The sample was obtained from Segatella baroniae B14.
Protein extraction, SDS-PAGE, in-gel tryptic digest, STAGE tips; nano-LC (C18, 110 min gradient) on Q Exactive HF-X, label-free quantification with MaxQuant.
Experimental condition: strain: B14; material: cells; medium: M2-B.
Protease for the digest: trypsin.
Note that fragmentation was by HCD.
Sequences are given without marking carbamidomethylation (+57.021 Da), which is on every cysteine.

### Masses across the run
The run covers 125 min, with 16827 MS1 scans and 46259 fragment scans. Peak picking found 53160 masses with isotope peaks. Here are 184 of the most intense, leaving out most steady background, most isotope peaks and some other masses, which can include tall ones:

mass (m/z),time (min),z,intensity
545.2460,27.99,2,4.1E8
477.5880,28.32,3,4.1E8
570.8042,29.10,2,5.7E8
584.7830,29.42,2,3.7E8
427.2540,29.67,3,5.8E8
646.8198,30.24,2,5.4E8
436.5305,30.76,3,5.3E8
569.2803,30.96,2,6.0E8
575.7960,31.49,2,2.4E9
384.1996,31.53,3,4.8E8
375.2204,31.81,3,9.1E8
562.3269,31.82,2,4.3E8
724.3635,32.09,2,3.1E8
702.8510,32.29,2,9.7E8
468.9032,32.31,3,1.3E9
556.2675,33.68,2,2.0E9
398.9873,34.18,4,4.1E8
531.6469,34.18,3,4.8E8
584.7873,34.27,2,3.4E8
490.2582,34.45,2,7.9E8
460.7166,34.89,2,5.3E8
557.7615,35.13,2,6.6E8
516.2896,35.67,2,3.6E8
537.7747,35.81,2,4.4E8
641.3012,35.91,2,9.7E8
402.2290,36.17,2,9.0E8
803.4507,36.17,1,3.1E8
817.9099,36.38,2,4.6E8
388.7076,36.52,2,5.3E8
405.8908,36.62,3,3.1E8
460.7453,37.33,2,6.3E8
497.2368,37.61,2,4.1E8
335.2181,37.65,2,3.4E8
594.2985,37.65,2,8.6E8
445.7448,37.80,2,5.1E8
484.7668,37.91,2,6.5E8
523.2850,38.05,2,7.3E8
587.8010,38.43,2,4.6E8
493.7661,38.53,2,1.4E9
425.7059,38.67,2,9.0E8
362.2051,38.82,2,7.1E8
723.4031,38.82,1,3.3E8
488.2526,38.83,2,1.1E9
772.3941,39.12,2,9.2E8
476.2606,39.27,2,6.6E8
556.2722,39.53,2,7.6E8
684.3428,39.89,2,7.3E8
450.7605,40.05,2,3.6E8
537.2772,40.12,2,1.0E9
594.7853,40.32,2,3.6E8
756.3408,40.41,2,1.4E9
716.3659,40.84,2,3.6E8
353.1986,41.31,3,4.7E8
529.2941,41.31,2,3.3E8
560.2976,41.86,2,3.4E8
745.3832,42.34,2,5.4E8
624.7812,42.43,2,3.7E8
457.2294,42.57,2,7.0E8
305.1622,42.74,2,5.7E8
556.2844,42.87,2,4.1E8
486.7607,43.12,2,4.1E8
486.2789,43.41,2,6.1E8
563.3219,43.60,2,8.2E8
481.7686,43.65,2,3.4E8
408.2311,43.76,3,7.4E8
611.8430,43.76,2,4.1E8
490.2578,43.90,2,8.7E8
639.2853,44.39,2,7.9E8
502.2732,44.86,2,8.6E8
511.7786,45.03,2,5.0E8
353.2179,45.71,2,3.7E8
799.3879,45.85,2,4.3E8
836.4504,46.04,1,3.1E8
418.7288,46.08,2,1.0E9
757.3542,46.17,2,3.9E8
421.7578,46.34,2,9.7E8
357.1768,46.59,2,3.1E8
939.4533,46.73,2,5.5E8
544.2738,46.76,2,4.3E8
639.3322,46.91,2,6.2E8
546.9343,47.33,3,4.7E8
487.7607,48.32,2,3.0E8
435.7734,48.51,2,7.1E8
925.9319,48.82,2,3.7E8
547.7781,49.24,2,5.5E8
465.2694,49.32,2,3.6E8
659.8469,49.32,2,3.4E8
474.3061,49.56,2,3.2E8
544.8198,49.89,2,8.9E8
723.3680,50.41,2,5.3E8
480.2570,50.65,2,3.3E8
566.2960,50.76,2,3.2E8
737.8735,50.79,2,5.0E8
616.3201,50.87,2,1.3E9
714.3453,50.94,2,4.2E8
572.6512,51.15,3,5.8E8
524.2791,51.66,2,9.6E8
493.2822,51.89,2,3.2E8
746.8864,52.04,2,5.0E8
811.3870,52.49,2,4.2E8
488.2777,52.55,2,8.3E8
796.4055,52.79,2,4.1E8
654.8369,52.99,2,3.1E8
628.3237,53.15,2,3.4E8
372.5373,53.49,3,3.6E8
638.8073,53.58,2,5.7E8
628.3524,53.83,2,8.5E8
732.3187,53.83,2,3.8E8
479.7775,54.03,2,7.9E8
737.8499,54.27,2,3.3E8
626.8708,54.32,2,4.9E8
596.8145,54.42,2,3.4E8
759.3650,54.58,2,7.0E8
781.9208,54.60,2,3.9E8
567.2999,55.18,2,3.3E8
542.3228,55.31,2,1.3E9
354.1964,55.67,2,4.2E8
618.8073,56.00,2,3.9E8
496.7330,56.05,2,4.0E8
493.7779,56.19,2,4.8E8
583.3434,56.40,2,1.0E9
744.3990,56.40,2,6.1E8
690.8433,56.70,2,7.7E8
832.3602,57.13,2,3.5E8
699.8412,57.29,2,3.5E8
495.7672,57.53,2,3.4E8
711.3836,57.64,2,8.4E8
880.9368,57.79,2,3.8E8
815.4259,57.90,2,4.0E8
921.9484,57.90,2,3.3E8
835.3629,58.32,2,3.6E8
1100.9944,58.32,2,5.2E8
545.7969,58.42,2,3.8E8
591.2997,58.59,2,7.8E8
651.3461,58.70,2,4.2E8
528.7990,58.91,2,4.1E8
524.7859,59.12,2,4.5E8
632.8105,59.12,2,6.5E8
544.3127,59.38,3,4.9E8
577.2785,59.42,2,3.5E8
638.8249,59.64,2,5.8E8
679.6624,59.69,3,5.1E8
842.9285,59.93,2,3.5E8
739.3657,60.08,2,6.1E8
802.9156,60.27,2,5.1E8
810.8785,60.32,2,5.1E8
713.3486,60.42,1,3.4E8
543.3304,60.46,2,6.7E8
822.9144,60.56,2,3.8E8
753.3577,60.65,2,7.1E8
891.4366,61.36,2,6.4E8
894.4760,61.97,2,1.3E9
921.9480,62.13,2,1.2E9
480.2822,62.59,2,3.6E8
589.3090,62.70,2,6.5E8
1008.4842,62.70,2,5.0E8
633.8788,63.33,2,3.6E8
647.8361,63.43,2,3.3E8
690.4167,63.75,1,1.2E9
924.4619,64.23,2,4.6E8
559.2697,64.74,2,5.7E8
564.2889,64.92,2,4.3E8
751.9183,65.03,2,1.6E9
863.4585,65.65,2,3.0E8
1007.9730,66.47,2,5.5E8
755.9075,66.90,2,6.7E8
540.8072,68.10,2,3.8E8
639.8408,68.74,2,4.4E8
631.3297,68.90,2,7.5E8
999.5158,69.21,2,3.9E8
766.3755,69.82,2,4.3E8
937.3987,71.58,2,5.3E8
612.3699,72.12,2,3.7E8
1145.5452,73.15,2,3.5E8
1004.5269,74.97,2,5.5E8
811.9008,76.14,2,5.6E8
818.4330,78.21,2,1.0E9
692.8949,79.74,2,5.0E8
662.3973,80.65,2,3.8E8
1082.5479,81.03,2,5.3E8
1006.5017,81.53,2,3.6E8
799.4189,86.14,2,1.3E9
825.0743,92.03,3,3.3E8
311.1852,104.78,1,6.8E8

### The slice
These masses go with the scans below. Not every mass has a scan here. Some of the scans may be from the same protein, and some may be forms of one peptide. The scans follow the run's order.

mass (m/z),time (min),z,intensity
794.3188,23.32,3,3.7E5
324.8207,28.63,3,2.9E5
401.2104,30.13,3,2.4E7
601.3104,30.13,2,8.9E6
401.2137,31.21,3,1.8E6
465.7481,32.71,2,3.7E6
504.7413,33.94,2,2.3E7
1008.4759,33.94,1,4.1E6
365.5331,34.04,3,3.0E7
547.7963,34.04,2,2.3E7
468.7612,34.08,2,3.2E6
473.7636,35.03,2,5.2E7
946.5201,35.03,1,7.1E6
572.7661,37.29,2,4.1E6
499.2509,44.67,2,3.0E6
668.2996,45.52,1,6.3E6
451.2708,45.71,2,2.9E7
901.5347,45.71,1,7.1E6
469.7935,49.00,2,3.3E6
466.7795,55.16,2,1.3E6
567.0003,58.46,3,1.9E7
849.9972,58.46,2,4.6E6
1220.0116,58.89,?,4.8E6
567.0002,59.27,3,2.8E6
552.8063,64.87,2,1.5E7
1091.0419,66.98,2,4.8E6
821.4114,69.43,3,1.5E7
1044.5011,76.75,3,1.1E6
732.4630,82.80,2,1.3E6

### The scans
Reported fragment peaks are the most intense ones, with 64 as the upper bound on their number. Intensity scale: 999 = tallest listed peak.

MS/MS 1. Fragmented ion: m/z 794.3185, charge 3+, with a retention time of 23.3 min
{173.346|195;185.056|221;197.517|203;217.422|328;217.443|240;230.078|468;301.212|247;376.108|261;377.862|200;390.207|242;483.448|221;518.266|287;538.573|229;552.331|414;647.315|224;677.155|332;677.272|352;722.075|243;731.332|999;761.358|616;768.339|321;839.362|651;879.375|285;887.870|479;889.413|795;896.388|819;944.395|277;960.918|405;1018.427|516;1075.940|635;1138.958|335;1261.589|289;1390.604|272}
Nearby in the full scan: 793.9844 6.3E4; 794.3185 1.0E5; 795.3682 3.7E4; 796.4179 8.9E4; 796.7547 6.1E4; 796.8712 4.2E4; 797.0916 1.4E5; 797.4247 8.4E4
Peptide: NDDDENSEAEDEKQNEQQSR via the M+1 peak
Match confidence: very strong, 99%
Not ruled out: none found
Source protein: Uncharacterized protein (PBR_0511, D8DT17, Segatella baroniae)
Annotated peaks: 230.078 b2, 390.207 y3, 518.266 y4, 647.315 y5, 731.332 y12 2+, 761.358 y6, 839.362 y14 2+, 887.870 y15-NH3 2+, 889.413 y7, 896.388 y15 2+, 960.918 y16 2+, 1018.427 y17 2+, 1075.940 y18 2+, 1261.589 y10, 1390.604 y11

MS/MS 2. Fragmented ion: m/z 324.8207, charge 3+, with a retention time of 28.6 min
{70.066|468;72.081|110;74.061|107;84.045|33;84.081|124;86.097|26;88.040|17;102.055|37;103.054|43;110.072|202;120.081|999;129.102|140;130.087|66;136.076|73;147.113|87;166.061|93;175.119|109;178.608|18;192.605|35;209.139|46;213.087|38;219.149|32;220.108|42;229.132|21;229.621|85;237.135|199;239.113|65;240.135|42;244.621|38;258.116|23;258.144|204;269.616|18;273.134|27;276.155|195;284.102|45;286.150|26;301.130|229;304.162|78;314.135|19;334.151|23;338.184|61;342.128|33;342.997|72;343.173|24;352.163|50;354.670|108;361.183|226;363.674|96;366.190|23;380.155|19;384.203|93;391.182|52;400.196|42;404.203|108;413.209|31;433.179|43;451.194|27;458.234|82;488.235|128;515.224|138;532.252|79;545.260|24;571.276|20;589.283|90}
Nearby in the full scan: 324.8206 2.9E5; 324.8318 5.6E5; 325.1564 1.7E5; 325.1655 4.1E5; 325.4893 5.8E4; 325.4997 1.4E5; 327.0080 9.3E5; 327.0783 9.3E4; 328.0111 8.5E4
Peptide: YHVDPGER
Match confidence: strong, 90%
Not ruled out: none found
Source protein: Uncharacterized protein (PBR_0511, D8DT17, Segatella baroniae)
Annotated peaks: 70.066 imm(P), 72.081 imm(V), 84.045 imm(E-H2O), 88.040 imm(D), 102.055 imm(E), 110.072 imm(H), 136.076 imm(Y), 175.119 y1, 229.621 y4 2+, 258.116 b4 2+, 273.134 a2, 286.150 y2-H2O, 301.130 b2, 304.162 y2, 343.173 y3-H2O, 352.163 int. HVD, 361.183 y3, 400.196 b3, 458.234 y4, 515.224 b4
Likely also present: FVHTPDEK, 3+, precursor 324.83. Ions: 147.113 y1, 276.155 y2, 384.203 b3, 391.182 y3, 488.235 y4, 589.283 y5

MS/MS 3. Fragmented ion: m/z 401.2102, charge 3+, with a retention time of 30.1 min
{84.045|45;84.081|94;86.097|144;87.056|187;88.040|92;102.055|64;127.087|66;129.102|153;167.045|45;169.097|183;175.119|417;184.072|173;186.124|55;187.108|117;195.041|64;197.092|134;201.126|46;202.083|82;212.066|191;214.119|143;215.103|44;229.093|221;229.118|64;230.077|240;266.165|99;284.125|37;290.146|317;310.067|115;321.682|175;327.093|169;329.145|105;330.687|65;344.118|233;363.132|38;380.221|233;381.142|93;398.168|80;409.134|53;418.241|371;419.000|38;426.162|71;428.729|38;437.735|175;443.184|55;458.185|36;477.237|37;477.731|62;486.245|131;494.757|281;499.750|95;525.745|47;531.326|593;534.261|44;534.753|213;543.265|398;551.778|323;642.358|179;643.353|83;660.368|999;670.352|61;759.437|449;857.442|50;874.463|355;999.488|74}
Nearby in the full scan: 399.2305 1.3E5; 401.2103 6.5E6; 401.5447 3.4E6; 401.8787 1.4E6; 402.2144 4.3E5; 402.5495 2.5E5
Peptide: VNNDVELKDR
Match confidence: very strong, 99%
Not ruled out: none found
Source protein: Small ribosomal subunit protein uS5 (rpsE, D8E044, Segatella baroniae)
Annotated peaks: 84.045 imm(E-H2O), 84.081 imm(K-NH3), 86.097 imm(L/I), 87.056 imm(N), 88.040 imm(D), 102.055 imm(E), 175.119 y1, 186.124 a2, 187.108 int. DV-CO, 197.092 b2-NH3, 202.083 int. ND-CO, 214.119 b2, 215.103 int. DV, 229.093 int. NN, 229.118 int. VE, 230.077 int. ND, 266.165 y4 2+, 290.146 y2, 321.682 y5-H2O 2+, 329.145 int. NDV, 330.687 y5 2+, 344.118 int. NND, 380.221 y6 2+, 418.241 y3, 426.162 b4-NH3, 428.729 y7-H2O 2+, 437.735 y7 2+, 443.184 b4, 458.185 int. NDVE, 486.245 y8-NH3 2+, 494.757 y8 2+, 531.326 y4, 543.265 y9-NH3 2+, 551.778 y9 2+, 642.358 y5-H2O, 660.368 y5, 759.437 y6, 857.442 y7-NH3, 874.463 y7

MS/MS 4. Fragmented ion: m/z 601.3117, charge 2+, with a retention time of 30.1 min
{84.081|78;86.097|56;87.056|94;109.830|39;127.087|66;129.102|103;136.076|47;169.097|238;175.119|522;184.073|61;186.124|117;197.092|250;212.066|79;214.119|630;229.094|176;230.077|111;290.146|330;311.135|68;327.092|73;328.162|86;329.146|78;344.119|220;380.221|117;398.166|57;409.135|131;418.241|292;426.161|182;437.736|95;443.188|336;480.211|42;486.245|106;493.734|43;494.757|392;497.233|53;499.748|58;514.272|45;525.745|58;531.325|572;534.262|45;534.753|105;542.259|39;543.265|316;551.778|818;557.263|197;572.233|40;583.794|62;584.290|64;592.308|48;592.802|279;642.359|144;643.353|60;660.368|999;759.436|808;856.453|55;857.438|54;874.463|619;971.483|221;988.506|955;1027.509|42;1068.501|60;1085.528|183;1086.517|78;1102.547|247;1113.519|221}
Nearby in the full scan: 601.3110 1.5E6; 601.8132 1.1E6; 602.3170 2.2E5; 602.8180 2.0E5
Same neutral mass as scan 3, at another charge and at about the same time. The peaks in common include scan 3's y4, y5, y6, y6 2+, y7, y7 2+, y8 2+ and y9 2+.
Peptide: VNNDVELKDR
Match confidence: very strong, 99%
Not ruled out: none found
Source protein: Small ribosomal subunit protein uS5 (rpsE, D8E044, Segatella baroniae)
Annotated peaks: 84.081 imm(K-NH3), 86.097 imm(L/I), 87.056 imm(N), 175.119 y1, 186.124 a2, 197.092 b2-NH3, 214.119 b2, 229.094 int. NN, 230.077 int. ND, 290.146 y2, 311.135 b3-NH3, 328.162 b3, 329.146 int. NDV, 344.119 int. NND, 380.221 y6 2+, 418.241 y3, 426.161 b4-NH3, 437.736 y7 2+, 443.188 b4, 486.245 y8-NH3 2+, 494.757 y8 2+, 531.325 y4, 542.259 b5, 543.265 y9-NH3 2+, 551.778 y9 2+, 592.308 p-H2O 2+, 592.802 p-NH3 2+, 642.359 y5-H2O, 660.368 y5, 759.436 y6, 856.453 y7-H2O, 857.438 y7-NH3, 874.463 y7, 971.483 y8-NH3, 988.506 y8, 1027.509 b9, 1085.528 y9-NH3, 1102.547 y9

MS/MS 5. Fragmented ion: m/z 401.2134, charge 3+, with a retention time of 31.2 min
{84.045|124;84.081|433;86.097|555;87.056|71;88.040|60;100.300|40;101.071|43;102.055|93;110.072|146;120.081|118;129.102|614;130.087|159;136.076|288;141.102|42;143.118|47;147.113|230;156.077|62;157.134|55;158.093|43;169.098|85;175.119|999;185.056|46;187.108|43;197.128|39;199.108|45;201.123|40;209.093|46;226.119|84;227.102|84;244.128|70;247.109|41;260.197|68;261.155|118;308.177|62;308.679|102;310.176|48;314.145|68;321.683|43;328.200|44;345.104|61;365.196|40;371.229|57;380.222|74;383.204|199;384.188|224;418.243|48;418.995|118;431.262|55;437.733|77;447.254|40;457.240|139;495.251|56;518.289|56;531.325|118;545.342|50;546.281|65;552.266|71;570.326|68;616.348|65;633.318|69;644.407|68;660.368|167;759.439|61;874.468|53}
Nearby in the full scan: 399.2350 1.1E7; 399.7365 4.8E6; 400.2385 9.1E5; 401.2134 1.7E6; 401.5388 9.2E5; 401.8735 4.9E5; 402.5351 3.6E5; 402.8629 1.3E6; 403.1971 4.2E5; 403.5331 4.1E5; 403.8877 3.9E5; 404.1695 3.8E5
Same neutral mass as scan 4, at another charge. Shared peaks include scan 4's y1, y3, y4, y5, y6, y6 2+, y7 and y7 2+.
Peptide: VNNDVELKDR
Match confidence: strong, 90%
Not ruled out: none found
Source protein: Small ribosomal subunit protein uS5 (rpsE, D8E044, Segatella baroniae)
Annotated peaks: 84.045 imm(E-H2O), 84.081 imm(K-NH3), 86.097 imm(L/I), 87.056 imm(N), 88.040 imm(D), 102.055 imm(E), 158.093 y1-NH3, 175.119 y1, 321.683 y5-H2O 2+, 371.229 int. ELK, 380.222 y6 2+, 418.243 y3, 437.733 y7 2+, 531.325 y4, 660.368 y5, 759.439 y6, 874.468 y7

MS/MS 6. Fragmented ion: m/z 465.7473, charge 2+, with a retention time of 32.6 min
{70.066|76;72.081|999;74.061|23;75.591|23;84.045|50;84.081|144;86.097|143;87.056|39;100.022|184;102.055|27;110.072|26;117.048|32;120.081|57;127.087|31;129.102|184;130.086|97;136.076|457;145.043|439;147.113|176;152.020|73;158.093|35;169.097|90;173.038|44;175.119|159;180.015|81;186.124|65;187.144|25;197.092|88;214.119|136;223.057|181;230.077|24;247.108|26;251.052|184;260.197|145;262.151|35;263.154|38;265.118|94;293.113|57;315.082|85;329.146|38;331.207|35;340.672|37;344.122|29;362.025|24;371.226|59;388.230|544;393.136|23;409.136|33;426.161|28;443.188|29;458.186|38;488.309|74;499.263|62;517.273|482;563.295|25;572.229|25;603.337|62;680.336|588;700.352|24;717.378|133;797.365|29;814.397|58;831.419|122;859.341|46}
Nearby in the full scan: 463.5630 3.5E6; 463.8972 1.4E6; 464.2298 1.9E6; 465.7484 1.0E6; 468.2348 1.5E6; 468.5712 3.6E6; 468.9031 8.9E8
Compared with scan 3, the neutral mass is about 271.13 Da lighter. Recurring here: that scan's b2 and b4. Moved by the same mass: scan 3's y3 to 147.113 (y1 here), y4 to 260.197 (y2 here), y6 to 488.309 (y4 here), y7 to 603.337 (y5 here).
Peptide: VNNDVELK
Match confidence: very strong, 99%
Not ruled out: none found
Source protein: Small ribosomal subunit protein uS5 (rpsE, D8E044, Segatella baroniae)
Annotated peaks: 72.081 imm(V), 84.045 imm(E-H2O), 84.081 imm(K-NH3), 86.097 imm(L/I), 87.056 imm(N), 102.055 imm(E), 129.102 y1-H2O, 130.086 y1-NH3, 147.113 y1, 186.124 a2, 197.092 b2-NH3, 214.119 b2, 260.197 y2, 329.146 int. NDV, 344.122 int. NND, 371.226 y3-H2O, 426.161 b4-NH3, 443.188 b4, 458.186 int. NDVE, 488.309 y4, 603.337 y5, 700.352 y6-NH3, 717.378 y6, 814.397 y7-NH3, 831.419 y7

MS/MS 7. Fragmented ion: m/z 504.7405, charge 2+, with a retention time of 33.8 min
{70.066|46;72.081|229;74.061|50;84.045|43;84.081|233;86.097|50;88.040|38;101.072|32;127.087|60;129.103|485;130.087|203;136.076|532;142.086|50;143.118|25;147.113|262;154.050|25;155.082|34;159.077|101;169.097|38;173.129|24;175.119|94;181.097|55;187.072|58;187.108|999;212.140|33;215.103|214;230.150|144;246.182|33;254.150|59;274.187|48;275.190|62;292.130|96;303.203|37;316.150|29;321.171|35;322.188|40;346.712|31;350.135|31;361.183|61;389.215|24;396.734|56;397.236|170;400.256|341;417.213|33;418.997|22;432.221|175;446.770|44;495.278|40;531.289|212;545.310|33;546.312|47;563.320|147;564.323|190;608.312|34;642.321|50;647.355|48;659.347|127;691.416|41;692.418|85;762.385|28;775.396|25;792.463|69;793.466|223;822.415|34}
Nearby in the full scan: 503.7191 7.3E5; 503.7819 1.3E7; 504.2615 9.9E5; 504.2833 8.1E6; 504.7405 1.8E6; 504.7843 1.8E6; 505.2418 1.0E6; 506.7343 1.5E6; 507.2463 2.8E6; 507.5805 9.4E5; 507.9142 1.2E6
Peptide: DAYQVAGER
Match confidence: very strong, 99%
Not ruled out: none found
Source protein: Small ribosomal subunit protein uS5 (rpsE, D8E044, Segatella baroniae)
Annotated peaks: 72.081 imm(V), 84.045 imm(E-H2O), 88.040 a1, 101.072 imm(Q), 136.076 imm(Y), 159.077 a2, 175.119 y1, 187.072 b2, 321.171 y6-H2O 2+, 350.135 b3, 361.183 y3, 432.221 y4, 531.289 y5, 642.321 y6-NH3, 659.347 y6, 822.415 y7
Likely also present: DVTKYPGVK, 2+, precursor 503.78. Ions: 147.113 y1, 215.103 b2, 246.182 y2, 303.203 y3, 316.150 b3, 400.256 y4, 563.320 y5, 691.416 y6, 792.463 y7

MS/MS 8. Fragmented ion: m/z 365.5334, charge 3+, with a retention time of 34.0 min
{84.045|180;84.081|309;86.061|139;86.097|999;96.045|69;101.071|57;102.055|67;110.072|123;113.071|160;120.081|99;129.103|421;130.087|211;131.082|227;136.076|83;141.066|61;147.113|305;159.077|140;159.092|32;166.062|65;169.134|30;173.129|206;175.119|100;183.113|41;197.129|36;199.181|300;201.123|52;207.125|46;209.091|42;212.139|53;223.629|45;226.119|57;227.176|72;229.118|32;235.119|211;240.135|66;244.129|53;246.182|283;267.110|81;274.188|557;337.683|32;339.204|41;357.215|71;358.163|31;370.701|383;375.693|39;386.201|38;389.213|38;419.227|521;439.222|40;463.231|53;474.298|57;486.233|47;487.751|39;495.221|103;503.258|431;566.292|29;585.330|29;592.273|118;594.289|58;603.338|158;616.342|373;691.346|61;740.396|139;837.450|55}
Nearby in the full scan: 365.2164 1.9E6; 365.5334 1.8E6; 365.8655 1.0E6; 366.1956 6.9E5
Peptide: GTVPHEVEVK
Match confidence: very strong, 99%
Not ruled out: none found
Source protein: Small ribosomal subunit protein uS5 (rpsE, D8E044, Segatella baroniae)
Annotated peaks: 84.045 imm(E-H2O), 84.081 imm(K-NH3), 102.055 imm(E), 110.072 imm(H), 129.103 y1-H2O, 130.087 y1-NH3, 131.082 a2, 141.066 b2-H2O, 147.113 y1, 159.077 b2, 240.135 b3-H2O, 246.182 y2, 357.215 y3-H2O, 358.163 int. EVE, 370.701 y6 2+, 419.227 y7 2+, 463.231 int. VPHE, 474.298 y4, 495.221 int. HEVE, 585.330 y5-H2O, 592.273 int. PHEVE, 603.338 y5, 691.346 int. PHEVEV, 740.396 y6, 837.450 y7

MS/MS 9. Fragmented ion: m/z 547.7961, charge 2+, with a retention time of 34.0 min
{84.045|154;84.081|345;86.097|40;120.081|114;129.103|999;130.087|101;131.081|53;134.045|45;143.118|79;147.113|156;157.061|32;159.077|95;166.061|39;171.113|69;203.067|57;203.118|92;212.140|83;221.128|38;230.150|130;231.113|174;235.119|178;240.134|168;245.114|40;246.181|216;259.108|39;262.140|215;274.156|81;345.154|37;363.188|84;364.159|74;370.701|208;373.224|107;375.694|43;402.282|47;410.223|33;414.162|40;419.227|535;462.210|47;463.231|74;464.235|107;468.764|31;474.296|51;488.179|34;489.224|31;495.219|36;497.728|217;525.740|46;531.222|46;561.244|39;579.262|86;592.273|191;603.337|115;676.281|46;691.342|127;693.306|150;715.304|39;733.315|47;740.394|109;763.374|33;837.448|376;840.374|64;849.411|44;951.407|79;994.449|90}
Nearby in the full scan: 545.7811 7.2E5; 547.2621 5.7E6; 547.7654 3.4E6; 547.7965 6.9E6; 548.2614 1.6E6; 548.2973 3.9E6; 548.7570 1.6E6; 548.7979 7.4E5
The same neutral mass as scan 8, at another charge and at about the same time. The peaks in common include scan 8's y1, y2, y4, y5, y6, y6 2+, y7 and y7 2+.
Peptide: GTVPHEVEVK
Match confidence: very strong, 99%
Not ruled out: none found
Source protein: Small ribosomal subunit protein uS5 (rpsE, D8E044, Segatella baroniae)
Annotated peaks: 84.045 imm(E-H2O), 84.081 imm(K-NH3), 129.103 y1-H2O, 130.087 y1-NH3, 131.081 a2, 147.113 y1, 159.077 b2, 230.150 a3, 240.134 b3-H2O, 246.181 y2, 364.159 int. PHE, 370.701 y6 2+, 410.223 y7-H2O 2+, 419.227 y7 2+, 463.231 int. VPHE, 468.764 y8 2+, 474.296 y4, 495.219 int. HEVE, 592.273 int. PHEVE, 603.337 y5, 691.342 int. PHEVEV, 740.394 y6, 837.448 y7, 849.411 b8

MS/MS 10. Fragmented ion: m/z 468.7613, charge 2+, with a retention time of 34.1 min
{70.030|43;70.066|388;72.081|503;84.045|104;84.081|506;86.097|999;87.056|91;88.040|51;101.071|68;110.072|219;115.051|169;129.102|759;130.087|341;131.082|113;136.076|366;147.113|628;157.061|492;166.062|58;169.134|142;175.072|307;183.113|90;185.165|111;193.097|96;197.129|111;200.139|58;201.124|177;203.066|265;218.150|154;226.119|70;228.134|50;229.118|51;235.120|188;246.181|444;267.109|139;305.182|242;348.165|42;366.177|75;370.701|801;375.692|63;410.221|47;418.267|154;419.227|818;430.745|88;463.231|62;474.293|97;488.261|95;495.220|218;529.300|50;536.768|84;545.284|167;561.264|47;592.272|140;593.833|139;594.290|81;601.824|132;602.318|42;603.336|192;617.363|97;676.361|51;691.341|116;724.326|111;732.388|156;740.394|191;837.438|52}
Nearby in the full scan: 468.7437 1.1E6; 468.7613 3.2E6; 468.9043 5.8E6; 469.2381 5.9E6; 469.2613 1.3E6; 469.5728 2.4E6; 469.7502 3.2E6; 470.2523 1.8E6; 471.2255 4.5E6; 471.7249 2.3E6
Against scan 9, this peptide measures about 158.07 Da lighter. Shared peaks include that scan's y1, y2, y4, y5, y6, y6 2+ and y7 2+. Moved by the same mass: scan 9's b8 to 691.341 (b6 here).
Peptide: VPHEVEVK
Match confidence: very strong, 99%
Not ruled out: none found
Source protein: Small ribosomal subunit protein uS5 (rpsE, D8E044, Segatella baroniae)
Annotated peaks: 70.066 imm(P), 72.081 imm(V), 84.045 imm(E-H2O), 84.081 imm(K-NH3), 110.072 imm(H), 129.102 y1-H2O, 130.087 y1-NH3, 147.113 y1, 169.134 a2, 197.129 b2, 246.181 y2, 348.165 int. HEV-H2O, 366.177 int. HEV, 370.701 y6 2+, 410.221 y7-H2O 2+, 419.227 y7 2+, 463.231 b4, 474.293 y4, 495.220 int. HEVE, 592.272 int. PHEVE, 603.336 y5, 691.341 b6, 740.394 y6

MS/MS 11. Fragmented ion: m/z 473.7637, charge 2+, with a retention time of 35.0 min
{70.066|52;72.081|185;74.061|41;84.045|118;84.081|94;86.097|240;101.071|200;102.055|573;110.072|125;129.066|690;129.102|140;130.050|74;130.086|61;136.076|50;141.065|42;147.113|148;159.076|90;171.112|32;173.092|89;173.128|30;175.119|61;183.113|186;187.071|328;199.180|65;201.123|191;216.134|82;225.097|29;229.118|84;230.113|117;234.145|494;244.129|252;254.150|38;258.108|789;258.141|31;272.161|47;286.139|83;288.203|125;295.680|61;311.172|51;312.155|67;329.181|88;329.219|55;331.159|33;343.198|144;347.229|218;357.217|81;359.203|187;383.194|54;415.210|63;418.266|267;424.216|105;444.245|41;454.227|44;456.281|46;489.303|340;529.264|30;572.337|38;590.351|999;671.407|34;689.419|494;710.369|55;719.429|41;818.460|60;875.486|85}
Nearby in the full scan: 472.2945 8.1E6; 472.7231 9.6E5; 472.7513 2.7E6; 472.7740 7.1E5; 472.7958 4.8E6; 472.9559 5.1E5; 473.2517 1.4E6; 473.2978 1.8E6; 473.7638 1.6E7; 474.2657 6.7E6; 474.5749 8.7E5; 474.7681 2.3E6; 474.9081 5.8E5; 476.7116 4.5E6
Peptide: AGEVTAAISK
Match confidence: very strong, 99%
Not ruled out: none found
Source protein: Small ribosomal subunit protein uS5 (rpsE, D8E044, Segatella baroniae)
Annotated peaks: 72.081 imm(V), 74.061 imm(T), 84.045 imm(E-H2O), 84.081 imm(K-NH3), 86.097 imm(L/I), 101.071 a2, 102.055 imm(E), 129.066 b2, 129.102 y1-H2O, 130.086 y1-NH3, 147.113 y1, 159.076 int. GE-CO, 173.092 int. TA, 173.128 int. VT-CO, 183.113 int. VT-H2O, 187.071 int. GE, 201.123 int. VT, 216.134 y2-H2O, 229.118 int. EV, 230.113 a3, 234.145 y2, 244.129 int. TAA, 254.150 int. VTA-H2O, 258.108 b3, 272.161 int. VTA, 286.139 int. GEV, 295.680 y6 2+, 329.219 y3-H2O, 343.198 int. VTAA, 347.229 y3, 418.266 y4, 489.303 y5, 529.264 b6, 572.337 y6-H2O, 590.351 y6, 671.407 y7-H2O, 689.419 y7, 818.460 y8, 875.486 y9

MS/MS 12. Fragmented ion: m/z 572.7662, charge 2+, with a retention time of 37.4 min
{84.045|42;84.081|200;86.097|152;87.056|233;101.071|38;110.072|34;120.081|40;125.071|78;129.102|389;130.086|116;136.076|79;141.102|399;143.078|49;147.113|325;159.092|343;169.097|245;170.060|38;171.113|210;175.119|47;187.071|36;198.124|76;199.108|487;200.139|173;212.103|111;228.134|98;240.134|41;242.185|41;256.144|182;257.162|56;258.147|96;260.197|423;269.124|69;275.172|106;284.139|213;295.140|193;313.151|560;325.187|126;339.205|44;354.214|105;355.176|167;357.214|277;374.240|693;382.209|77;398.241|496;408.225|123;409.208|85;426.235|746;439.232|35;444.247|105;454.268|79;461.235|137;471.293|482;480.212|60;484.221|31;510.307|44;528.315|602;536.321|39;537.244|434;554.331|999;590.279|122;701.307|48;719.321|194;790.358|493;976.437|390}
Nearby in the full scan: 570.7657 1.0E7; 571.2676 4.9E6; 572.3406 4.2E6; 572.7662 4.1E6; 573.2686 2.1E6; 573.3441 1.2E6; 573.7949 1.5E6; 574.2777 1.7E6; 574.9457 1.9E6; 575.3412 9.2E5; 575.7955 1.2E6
Peptide: APWAEEGEQK
Match confidence: very strong, 99%
Not ruled out: none found
Source protein: Uncharacterized protein (PBR_0511, D8DT17, Segatella baroniae)
Annotated peaks: 84.045 imm(E-H2O), 84.081 imm(K-NH3), 101.071 imm(Q), 129.102 y1-H2O, 130.086 y1-NH3, 141.102 a2, 147.113 y1, 159.092 imm(W), 169.097 b2, 257.162 y2-H2O, 258.147 y2-NH3, 275.172 y2, 355.176 b3, 461.235 y4, 480.212 y8-NH3 2+, 484.221 int. PWAE, 537.244 y9 2+, 590.279 y5, 701.307 y6-H2O, 719.321 y6, 790.358 y7, 976.437 y8

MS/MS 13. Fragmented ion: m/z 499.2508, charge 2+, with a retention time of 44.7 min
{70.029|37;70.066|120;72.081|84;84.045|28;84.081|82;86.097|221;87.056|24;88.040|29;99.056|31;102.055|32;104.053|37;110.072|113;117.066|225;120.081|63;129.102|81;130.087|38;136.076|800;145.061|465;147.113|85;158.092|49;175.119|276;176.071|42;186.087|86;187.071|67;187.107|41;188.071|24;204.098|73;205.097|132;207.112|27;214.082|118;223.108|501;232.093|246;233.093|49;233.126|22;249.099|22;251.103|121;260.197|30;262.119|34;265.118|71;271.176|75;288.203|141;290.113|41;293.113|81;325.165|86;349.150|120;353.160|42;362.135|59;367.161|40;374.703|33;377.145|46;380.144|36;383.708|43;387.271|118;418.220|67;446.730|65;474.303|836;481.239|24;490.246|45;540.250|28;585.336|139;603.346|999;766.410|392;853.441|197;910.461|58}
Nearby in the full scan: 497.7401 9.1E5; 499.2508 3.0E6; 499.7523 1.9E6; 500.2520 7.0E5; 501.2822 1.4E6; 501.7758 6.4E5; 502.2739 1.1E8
Peptide: SGSYESVLR
Match confidence: very strong, 99%
Not ruled out: none found
Source protein: UPF0145 protein PBR_1530 (PBR_1530, D8DTU5, Segatella baroniae)
Annotated peaks: 72.081 imm(V), 84.045 imm(E-H2O), 86.097 imm(L/I), 102.055 imm(E), 117.066 a2, 136.076 imm(Y), 145.061 b2, 158.092 y1-NH3, 175.119 y1, 187.107 int. SV, 204.098 a3, 214.082 b3-H2O, 223.108 int. SY-CO, 232.093 b3, 233.093 int. SY-H2O, 251.103 int. SY, 265.118 int. YE-CO, 271.176 y2-NH3, 288.203 y2, 293.113 int. YE, 362.135 int. SYE-H2O, 374.703 y6-H2O 2+, 377.145 b4-H2O, 380.144 int. SYE, 383.708 y6 2+, 387.271 y3, 418.220 y7-H2O 2+, 446.730 y8-H2O 2+, 474.303 y4, 490.246 p-H2O 2+, 585.336 y5-H2O, 603.346 y5, 766.410 y6, 853.441 y7, 910.461 y8

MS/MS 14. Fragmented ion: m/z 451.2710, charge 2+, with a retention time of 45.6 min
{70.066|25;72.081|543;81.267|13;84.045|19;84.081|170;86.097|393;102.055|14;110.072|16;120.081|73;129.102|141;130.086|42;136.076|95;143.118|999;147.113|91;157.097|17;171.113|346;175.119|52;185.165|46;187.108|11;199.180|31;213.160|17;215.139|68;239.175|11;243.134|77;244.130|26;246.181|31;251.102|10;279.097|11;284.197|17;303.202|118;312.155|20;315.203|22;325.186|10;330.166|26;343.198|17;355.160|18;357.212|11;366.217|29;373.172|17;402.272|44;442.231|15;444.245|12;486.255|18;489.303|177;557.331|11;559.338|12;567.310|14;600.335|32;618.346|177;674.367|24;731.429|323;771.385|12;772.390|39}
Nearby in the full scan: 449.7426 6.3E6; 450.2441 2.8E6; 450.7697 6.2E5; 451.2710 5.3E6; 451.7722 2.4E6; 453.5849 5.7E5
Peptide: AVLESVGVK
Match confidence: very strong, 99%
Not ruled out: none found
Source protein: Small ribosomal subunit protein uS5 (rpsE, D8E044, Segatella baroniae)
Annotated peaks: 72.081 imm(V), 84.045 imm(E-H2O), 84.081 imm(K-NH3), 86.097 imm(L/I), 102.055 imm(E), 129.102 y1-H2O, 130.086 y1-NH3, 143.118 a2, 147.113 y1, 157.097 int. VG, 171.113 b2, 185.165 int. VL-CO, 187.108 int. SV, 213.160 int. VL, 215.139 int. LE-CO, 243.134 int. LE, 244.130 int. SVG, 246.181 y2, 284.197 b3, 303.202 y3, 312.155 int. LES-H2O, 330.166 int. LES, 343.198 int. SVGV, 357.212 y7-H2O 2+, 366.217 y7 2+, 373.172 int. ESVG, 402.272 y4, 489.303 y5, 600.335 y6-H2O, 618.346 y6, 731.429 y7

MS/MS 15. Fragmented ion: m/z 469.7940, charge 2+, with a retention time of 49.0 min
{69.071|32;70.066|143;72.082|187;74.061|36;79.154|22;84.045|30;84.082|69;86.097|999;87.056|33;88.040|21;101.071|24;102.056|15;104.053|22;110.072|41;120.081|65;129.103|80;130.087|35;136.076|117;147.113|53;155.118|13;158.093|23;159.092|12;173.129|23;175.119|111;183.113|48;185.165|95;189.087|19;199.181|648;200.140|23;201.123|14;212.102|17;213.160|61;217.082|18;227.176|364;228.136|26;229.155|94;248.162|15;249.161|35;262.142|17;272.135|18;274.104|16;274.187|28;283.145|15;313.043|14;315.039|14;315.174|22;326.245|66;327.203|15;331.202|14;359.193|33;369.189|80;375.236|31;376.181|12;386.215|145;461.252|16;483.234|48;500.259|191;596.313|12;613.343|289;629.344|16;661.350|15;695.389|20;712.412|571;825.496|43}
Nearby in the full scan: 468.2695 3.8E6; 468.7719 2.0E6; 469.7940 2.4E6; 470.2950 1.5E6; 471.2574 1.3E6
Peptide: IIVLNPNR
Match confidence: very strong, 98%
Not ruled out: none found
Source protein: Uncharacterized protein (PBR_0511, D8DT17, Segatella baroniae)
Annotated peaks: 70.066 imm(P), 72.082 imm(V), 86.097 imm(L/I), 87.056 imm(N), 158.093 y1-NH3, 175.119 y1, 185.165 int. IV-CO, 199.181 a2, 200.140 int. LN-CO, 212.102 int. NP, 213.160 int. IV, 227.176 b2, 228.136 int. LN, 272.135 y2-NH3, 326.245 b3, 327.203 int. VLN, 369.189 y3-NH3, 386.215 y3, 483.234 y4-NH3, 500.259 y4, 596.313 y5-NH3, 613.343 y5, 695.389 y6-NH3, 712.412 y6, 825.496 y7

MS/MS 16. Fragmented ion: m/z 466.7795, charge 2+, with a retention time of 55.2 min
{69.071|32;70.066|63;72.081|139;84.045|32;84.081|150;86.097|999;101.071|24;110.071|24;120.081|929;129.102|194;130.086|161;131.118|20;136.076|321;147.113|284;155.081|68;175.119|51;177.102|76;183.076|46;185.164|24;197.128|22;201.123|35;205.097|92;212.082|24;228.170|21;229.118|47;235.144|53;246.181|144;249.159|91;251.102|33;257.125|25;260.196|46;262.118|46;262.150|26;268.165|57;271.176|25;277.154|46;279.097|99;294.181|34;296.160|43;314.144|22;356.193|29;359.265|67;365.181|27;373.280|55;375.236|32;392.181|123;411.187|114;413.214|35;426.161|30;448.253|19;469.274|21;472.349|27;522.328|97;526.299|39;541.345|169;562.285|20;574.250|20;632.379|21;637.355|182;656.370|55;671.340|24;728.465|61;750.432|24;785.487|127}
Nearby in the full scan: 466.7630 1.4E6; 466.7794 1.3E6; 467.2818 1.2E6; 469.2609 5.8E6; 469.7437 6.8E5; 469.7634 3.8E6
Peptide: FGGAQVLLK
Match confidence: very strong, 99%
Not ruled out: none found
Source protein: Small ribosomal subunit protein uS5 (rpsE, D8E044, Segatella baroniae)
Annotated peaks: 72.081 imm(V), 84.045 imm(Q-NH3), 84.081 imm(K-NH3), 86.097 imm(L/I), 101.071 imm(Q), 120.081 imm(F), 129.102 y1-H2O, 130.086 y1-NH3, 147.113 y1, 177.102 a2, 205.097 b2, 257.125 int. GAQ, 260.196 y2, 262.118 b3, 314.144 int. GGAQ, 356.193 int. GAQV, 373.280 y3, 472.349 y4, 728.465 y7, 785.487 y8

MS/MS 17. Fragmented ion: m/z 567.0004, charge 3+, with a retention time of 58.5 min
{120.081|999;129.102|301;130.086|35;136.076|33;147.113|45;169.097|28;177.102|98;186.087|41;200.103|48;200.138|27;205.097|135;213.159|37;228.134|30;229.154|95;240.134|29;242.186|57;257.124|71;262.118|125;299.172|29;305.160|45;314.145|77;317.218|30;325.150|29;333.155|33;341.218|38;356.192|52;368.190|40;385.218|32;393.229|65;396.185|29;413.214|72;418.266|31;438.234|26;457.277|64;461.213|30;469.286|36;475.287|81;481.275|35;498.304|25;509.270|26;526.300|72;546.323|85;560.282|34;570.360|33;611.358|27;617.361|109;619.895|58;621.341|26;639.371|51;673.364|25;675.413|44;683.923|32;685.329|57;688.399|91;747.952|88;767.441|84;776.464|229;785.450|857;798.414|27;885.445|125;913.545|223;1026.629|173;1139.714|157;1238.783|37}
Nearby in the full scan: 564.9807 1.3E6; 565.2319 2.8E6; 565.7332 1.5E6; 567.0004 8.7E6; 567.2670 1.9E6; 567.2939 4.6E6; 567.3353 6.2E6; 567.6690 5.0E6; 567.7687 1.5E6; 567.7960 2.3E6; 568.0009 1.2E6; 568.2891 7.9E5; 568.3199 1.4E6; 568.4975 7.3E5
Relative to scan 16, the neutral mass is about 766.43 Da heavier. The peaks in common include scan 16's b2, b3 and y1. Shifted by that mass: that scan's y2 to 1026.629 (y11 here), y3 to 1139.714 (y12 here), y4 to 1238.783 (y13 here).
Peptide: FGGAQVLLKPAAAGTGLK
Match confidence: very strong, 99%
Not ruled out: none found
Source protein: Small ribosomal subunit protein uS5 (rpsE, D8E044, Segatella baroniae)
Annotated peaks: 120.081 imm(F), 129.102 y1-H2O, 130.086 y1-NH3, 147.113 y1, 169.097 int. PA, 177.102 a2, 186.087 int. GGA, 200.103 int. AQ, 200.138 int. QV-CO, 205.097 b2, 213.159 int. VL, 228.134 int. QV, 240.134 int. PAA, 242.186 y2-H2O, 257.124 int. GAQ, 262.118 b3, 299.172 int. AQV, 305.160 a4, 314.145 int. GGAQ, 317.218 y3, 333.155 b4, 341.218 int. QVL, 356.192 int. GAQV, 368.190 int. PAAAG, 393.229 y9 2+, 418.266 y4, 457.277 y10 2+, 461.213 b5, 475.287 y5, 546.323 y6, 560.282 b6, 570.360 y12 2+, 617.361 y7, 619.895 y13 2+, 673.364 b7, 675.413 y14-NH3 2+, 683.923 y14 2+, 688.399 y8, 747.952 y16 2+, 767.441 y9-H2O, 776.464 y17 2+, 785.450 y9, 913.545 y10, 1026.629 y11, 1139.714 y12, 1238.783 y13

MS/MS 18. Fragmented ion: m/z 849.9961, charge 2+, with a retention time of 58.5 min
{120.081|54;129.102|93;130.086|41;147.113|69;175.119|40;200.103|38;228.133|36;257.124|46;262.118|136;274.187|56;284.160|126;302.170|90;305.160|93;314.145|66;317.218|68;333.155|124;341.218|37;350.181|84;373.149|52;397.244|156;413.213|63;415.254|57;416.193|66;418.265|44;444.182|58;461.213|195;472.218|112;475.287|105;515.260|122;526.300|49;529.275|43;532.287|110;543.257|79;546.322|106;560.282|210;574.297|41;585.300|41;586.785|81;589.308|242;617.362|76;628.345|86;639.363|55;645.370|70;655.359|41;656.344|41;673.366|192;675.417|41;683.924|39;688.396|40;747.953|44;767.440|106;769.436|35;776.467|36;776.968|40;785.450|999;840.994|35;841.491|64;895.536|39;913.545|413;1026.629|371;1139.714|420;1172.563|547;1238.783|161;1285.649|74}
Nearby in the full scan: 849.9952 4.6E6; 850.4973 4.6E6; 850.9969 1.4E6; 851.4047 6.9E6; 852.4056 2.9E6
The same neutral mass as scan 17, in a different charge state and at about the same time. Recurring here: that scan's y9, y10, y11, y12, y13, y14 2+, y16 2+ and y17 2+.
Peptide: FGGAQVLLKPAAAGTGLK
Match confidence: very strong, 99%
Not ruled out: none found
Source protein: Small ribosomal subunit protein uS5 (rpsE, D8E044, Segatella baroniae)
Annotated peaks: 120.081 imm(F), 129.102 y1-H2O, 130.086 y1-NH3, 147.113 y1, 200.103 int. AQ, 228.133 int. QV, 257.124 int. GAQ, 262.118 b3, 305.160 a4, 314.145 int. GGAQ, 317.218 y3, 333.155 b4, 341.218 int. QVL, 418.265 y4, 461.213 b5, 475.287 y5, 532.287 a6, 543.257 b6-NH3, 546.322 y6, 560.282 b6, 617.362 y7, 645.370 a7, 655.359 b7-H2O, 656.344 b7-NH3, 673.366 b7, 675.417 y14-NH3 2+, 683.924 y14 2+, 688.396 y8, 747.953 y16 2+, 767.440 y9-H2O, 776.467 y17 2+, 776.968 y17 2+ 13C, 785.450 y9, 840.994 p-H2O 2+, 841.491 p-NH3 2+, 895.536 y10-H2O, 913.545 y10, 1026.629 y11, 1139.714 y12, 1238.783 y13

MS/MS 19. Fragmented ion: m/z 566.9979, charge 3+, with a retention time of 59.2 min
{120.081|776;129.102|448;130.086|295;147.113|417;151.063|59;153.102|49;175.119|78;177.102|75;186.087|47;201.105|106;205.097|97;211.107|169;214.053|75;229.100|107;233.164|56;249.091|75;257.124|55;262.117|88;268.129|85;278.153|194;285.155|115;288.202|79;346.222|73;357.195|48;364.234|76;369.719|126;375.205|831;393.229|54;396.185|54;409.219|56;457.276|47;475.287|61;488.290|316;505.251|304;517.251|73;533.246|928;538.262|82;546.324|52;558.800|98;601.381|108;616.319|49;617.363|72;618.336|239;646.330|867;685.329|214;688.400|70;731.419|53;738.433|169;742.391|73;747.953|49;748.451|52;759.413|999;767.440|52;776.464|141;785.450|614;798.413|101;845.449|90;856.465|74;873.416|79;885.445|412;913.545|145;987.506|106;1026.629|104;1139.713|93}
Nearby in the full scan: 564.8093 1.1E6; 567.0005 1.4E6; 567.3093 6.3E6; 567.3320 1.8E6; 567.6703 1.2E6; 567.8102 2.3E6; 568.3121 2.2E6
Same neutral mass as scan 18, in a different charge state. Shared peaks include scan 18's y7, y8, y9, y10, y11, y12, y16 2+ and y17 2+.
Peptide: FGGAQVLLKPAAAGTGLK
Match confidence: strong, 90%
Not ruled out: none found
Source protein: Small ribosomal subunit protein uS5 (rpsE, D8E044, Segatella baroniae)
Annotated peaks: 120.081 imm(F), 129.102 y1-H2O, 130.086 y1-NH3, 147.113 y1, 177.102 a2, 186.087 int. GGA, 205.097 b2, 257.124 int. GAQ, 262.117 b3, 393.229 y9 2+, 457.276 y10 2+, 475.287 y5, 546.324 y6, 617.363 y7, 688.400 y8, 747.953 y16 2+, 748.451 y16 2+ 13C, 767.440 y9-H2O, 776.464 y17 2+, 785.450 y9, 913.545 y10, 1026.629 y11, 1139.713 y12

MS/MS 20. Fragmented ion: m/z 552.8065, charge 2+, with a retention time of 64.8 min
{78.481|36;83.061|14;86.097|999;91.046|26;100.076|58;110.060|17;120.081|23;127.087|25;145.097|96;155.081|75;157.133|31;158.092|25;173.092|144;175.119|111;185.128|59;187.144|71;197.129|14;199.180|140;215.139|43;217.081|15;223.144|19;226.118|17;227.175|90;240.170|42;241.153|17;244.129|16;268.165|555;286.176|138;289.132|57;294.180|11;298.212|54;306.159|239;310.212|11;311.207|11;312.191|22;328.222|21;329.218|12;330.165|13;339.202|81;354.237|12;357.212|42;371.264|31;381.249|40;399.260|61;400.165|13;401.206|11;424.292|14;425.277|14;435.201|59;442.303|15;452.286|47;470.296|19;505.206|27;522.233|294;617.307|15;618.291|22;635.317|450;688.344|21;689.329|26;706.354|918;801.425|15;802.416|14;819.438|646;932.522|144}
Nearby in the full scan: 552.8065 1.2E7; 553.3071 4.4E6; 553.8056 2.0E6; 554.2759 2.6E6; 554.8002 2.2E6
Peptide: ATILALSEMR
Match confidence: very strong, 99%
Not ruled out: none found
Source protein: Small ribosomal subunit protein uS5 (rpsE, D8E044, Segatella baroniae)
Annotated peaks: 86.097 imm(L/I), 145.097 a2, 155.081 b2-H2O, 157.133 int. LA-CO, 158.092 y1-NH3, 173.092 b2, 175.119 y1, 185.128 int. LA, 187.144 int. TI-CO, 197.129 int. TI-H2O, 199.180 int. IL-CO, 215.139 int. TI, 217.081 int. SE, 227.175 int. IL, 268.165 b3-H2O, 286.176 b3, 289.132 y2-NH3, 298.212 int. ILA, 306.159 y2, 310.212 int. TIL-H2O, 328.222 int. TIL, 330.165 int. LSE, 371.264 a4, 381.249 b4-H2O, 399.260 b4, 435.201 y3, 442.303 a5, 452.286 b5-H2O, 470.296 b5, 505.206 y4-NH3, 522.233 y4, 617.307 y5-H2O, 618.291 y5-NH3, 635.317 y5, 688.344 y6-H2O, 689.329 y6-NH3, 706.354 y6, 801.425 y7-H2O, 802.416 y7-NH3, 819.438 y7, 932.522 y8

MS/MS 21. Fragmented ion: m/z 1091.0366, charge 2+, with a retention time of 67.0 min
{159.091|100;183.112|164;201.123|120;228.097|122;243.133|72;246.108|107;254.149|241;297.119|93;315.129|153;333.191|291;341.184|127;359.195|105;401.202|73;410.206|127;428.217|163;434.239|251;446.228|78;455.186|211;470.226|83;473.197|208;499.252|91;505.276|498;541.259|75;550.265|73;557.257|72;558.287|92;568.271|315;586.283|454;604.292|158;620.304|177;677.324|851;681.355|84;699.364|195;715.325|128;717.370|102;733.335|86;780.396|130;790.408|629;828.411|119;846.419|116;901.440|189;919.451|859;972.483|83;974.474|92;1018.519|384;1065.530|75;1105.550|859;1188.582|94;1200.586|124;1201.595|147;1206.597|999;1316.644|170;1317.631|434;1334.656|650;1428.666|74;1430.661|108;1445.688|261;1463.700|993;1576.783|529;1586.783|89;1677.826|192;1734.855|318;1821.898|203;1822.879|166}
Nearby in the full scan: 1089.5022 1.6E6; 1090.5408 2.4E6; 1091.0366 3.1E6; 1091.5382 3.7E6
Peptide: no confident match

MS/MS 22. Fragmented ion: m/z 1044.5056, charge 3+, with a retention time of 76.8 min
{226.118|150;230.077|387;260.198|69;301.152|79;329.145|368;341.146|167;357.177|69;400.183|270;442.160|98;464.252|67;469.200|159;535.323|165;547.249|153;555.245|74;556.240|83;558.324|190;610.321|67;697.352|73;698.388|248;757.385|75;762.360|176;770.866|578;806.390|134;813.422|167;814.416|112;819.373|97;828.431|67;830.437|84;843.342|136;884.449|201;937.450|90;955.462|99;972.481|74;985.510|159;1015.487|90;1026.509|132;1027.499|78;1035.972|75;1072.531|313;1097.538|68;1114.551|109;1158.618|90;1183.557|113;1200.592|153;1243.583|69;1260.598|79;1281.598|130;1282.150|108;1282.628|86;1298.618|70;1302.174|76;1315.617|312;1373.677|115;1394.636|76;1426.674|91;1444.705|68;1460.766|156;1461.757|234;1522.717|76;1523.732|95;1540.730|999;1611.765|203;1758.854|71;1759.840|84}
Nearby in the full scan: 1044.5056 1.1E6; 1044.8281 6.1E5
Peptide: unknown

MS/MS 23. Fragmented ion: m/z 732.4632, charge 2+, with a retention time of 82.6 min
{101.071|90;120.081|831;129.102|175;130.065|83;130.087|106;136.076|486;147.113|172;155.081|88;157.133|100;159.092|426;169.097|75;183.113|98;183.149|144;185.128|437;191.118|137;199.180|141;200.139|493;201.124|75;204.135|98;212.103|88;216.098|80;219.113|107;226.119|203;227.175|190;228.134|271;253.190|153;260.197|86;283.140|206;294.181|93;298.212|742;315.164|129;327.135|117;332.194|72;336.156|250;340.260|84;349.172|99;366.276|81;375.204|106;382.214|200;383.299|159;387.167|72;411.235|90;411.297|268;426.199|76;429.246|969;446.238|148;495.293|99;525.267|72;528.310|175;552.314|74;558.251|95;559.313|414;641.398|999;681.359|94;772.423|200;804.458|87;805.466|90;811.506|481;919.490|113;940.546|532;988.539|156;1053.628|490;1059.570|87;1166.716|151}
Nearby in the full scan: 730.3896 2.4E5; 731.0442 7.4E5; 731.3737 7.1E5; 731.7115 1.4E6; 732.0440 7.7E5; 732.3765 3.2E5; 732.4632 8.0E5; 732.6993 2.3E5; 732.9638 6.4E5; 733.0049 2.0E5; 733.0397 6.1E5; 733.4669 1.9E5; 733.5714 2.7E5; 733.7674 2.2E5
Peptide: none found

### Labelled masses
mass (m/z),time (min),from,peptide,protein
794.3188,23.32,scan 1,NDDDENSEAEDEKQNEQQSR via the M+1 peak,Uncharacterized protein (D8DT17)
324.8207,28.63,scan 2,YHVDPGER,Uncharacterized protein (D8DT17)
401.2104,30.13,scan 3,VNNDVELKDR,rpsE
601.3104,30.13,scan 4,VNNDVELKDR,rpsE
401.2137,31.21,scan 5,VNNDVELKDR,rpsE
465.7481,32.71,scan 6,VNNDVELK,rpsE
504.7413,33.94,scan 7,DAYQVAGER,rpsE
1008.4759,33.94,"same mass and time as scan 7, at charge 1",DAYQVAGER,rpsE
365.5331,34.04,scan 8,GTVPHEVEVK,rpsE
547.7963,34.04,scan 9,GTVPHEVEVK,rpsE
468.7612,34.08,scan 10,VPHEVEVK,rpsE
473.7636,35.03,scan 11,AGEVTAAISK,rpsE
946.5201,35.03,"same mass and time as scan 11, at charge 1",AGEVTAAISK,rpsE
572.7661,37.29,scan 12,APWAEEGEQK,Uncharacterized protein (D8DT17)
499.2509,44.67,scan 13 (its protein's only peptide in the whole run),SGSYESVLR,UPF0145 protein PBR_1530 (D8DTU5) (rests on one peptide)
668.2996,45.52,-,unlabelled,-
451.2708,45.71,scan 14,AVLESVGVK,rpsE
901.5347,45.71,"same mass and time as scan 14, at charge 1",AVLESVGVK,rpsE
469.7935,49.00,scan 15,IIVLNPNR,Uncharacterized protein (D8DT17)
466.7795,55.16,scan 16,FGGAQVLLK,rpsE
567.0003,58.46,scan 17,FGGAQVLLKPAAAGTGLK,rpsE
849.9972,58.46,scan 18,FGGAQVLLKPAAAGTGLK,rpsE
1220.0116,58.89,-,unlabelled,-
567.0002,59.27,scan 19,FGGAQVLLKPAAAGTGLK,rpsE
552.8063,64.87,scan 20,ATILALSEMR,rpsE
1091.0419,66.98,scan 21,unlabelled,-
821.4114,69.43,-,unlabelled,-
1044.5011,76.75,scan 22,unlabelled,-
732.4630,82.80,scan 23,unlabelled,-

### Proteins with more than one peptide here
- Scans 1, 2, 12 and 15: 4 peptides of Uncharacterized protein (PBR_0511, D8DT17, Segatella baroniae). These scans cover residues 33-50, 82-89 and 102-121 of its 232 residues.
- Scans 3, 4, 5, 6, 7, 8, 9, 10, 11, 14, 16, 17, 18, 19 and 20: 10 peptides of Small ribosomal subunit protein uS5 (rpsE, D8E044, Segatella baroniae). These scans cover residues 6-15, 54-63, 80-107, 114-122 and 140-158 of its 168 residues.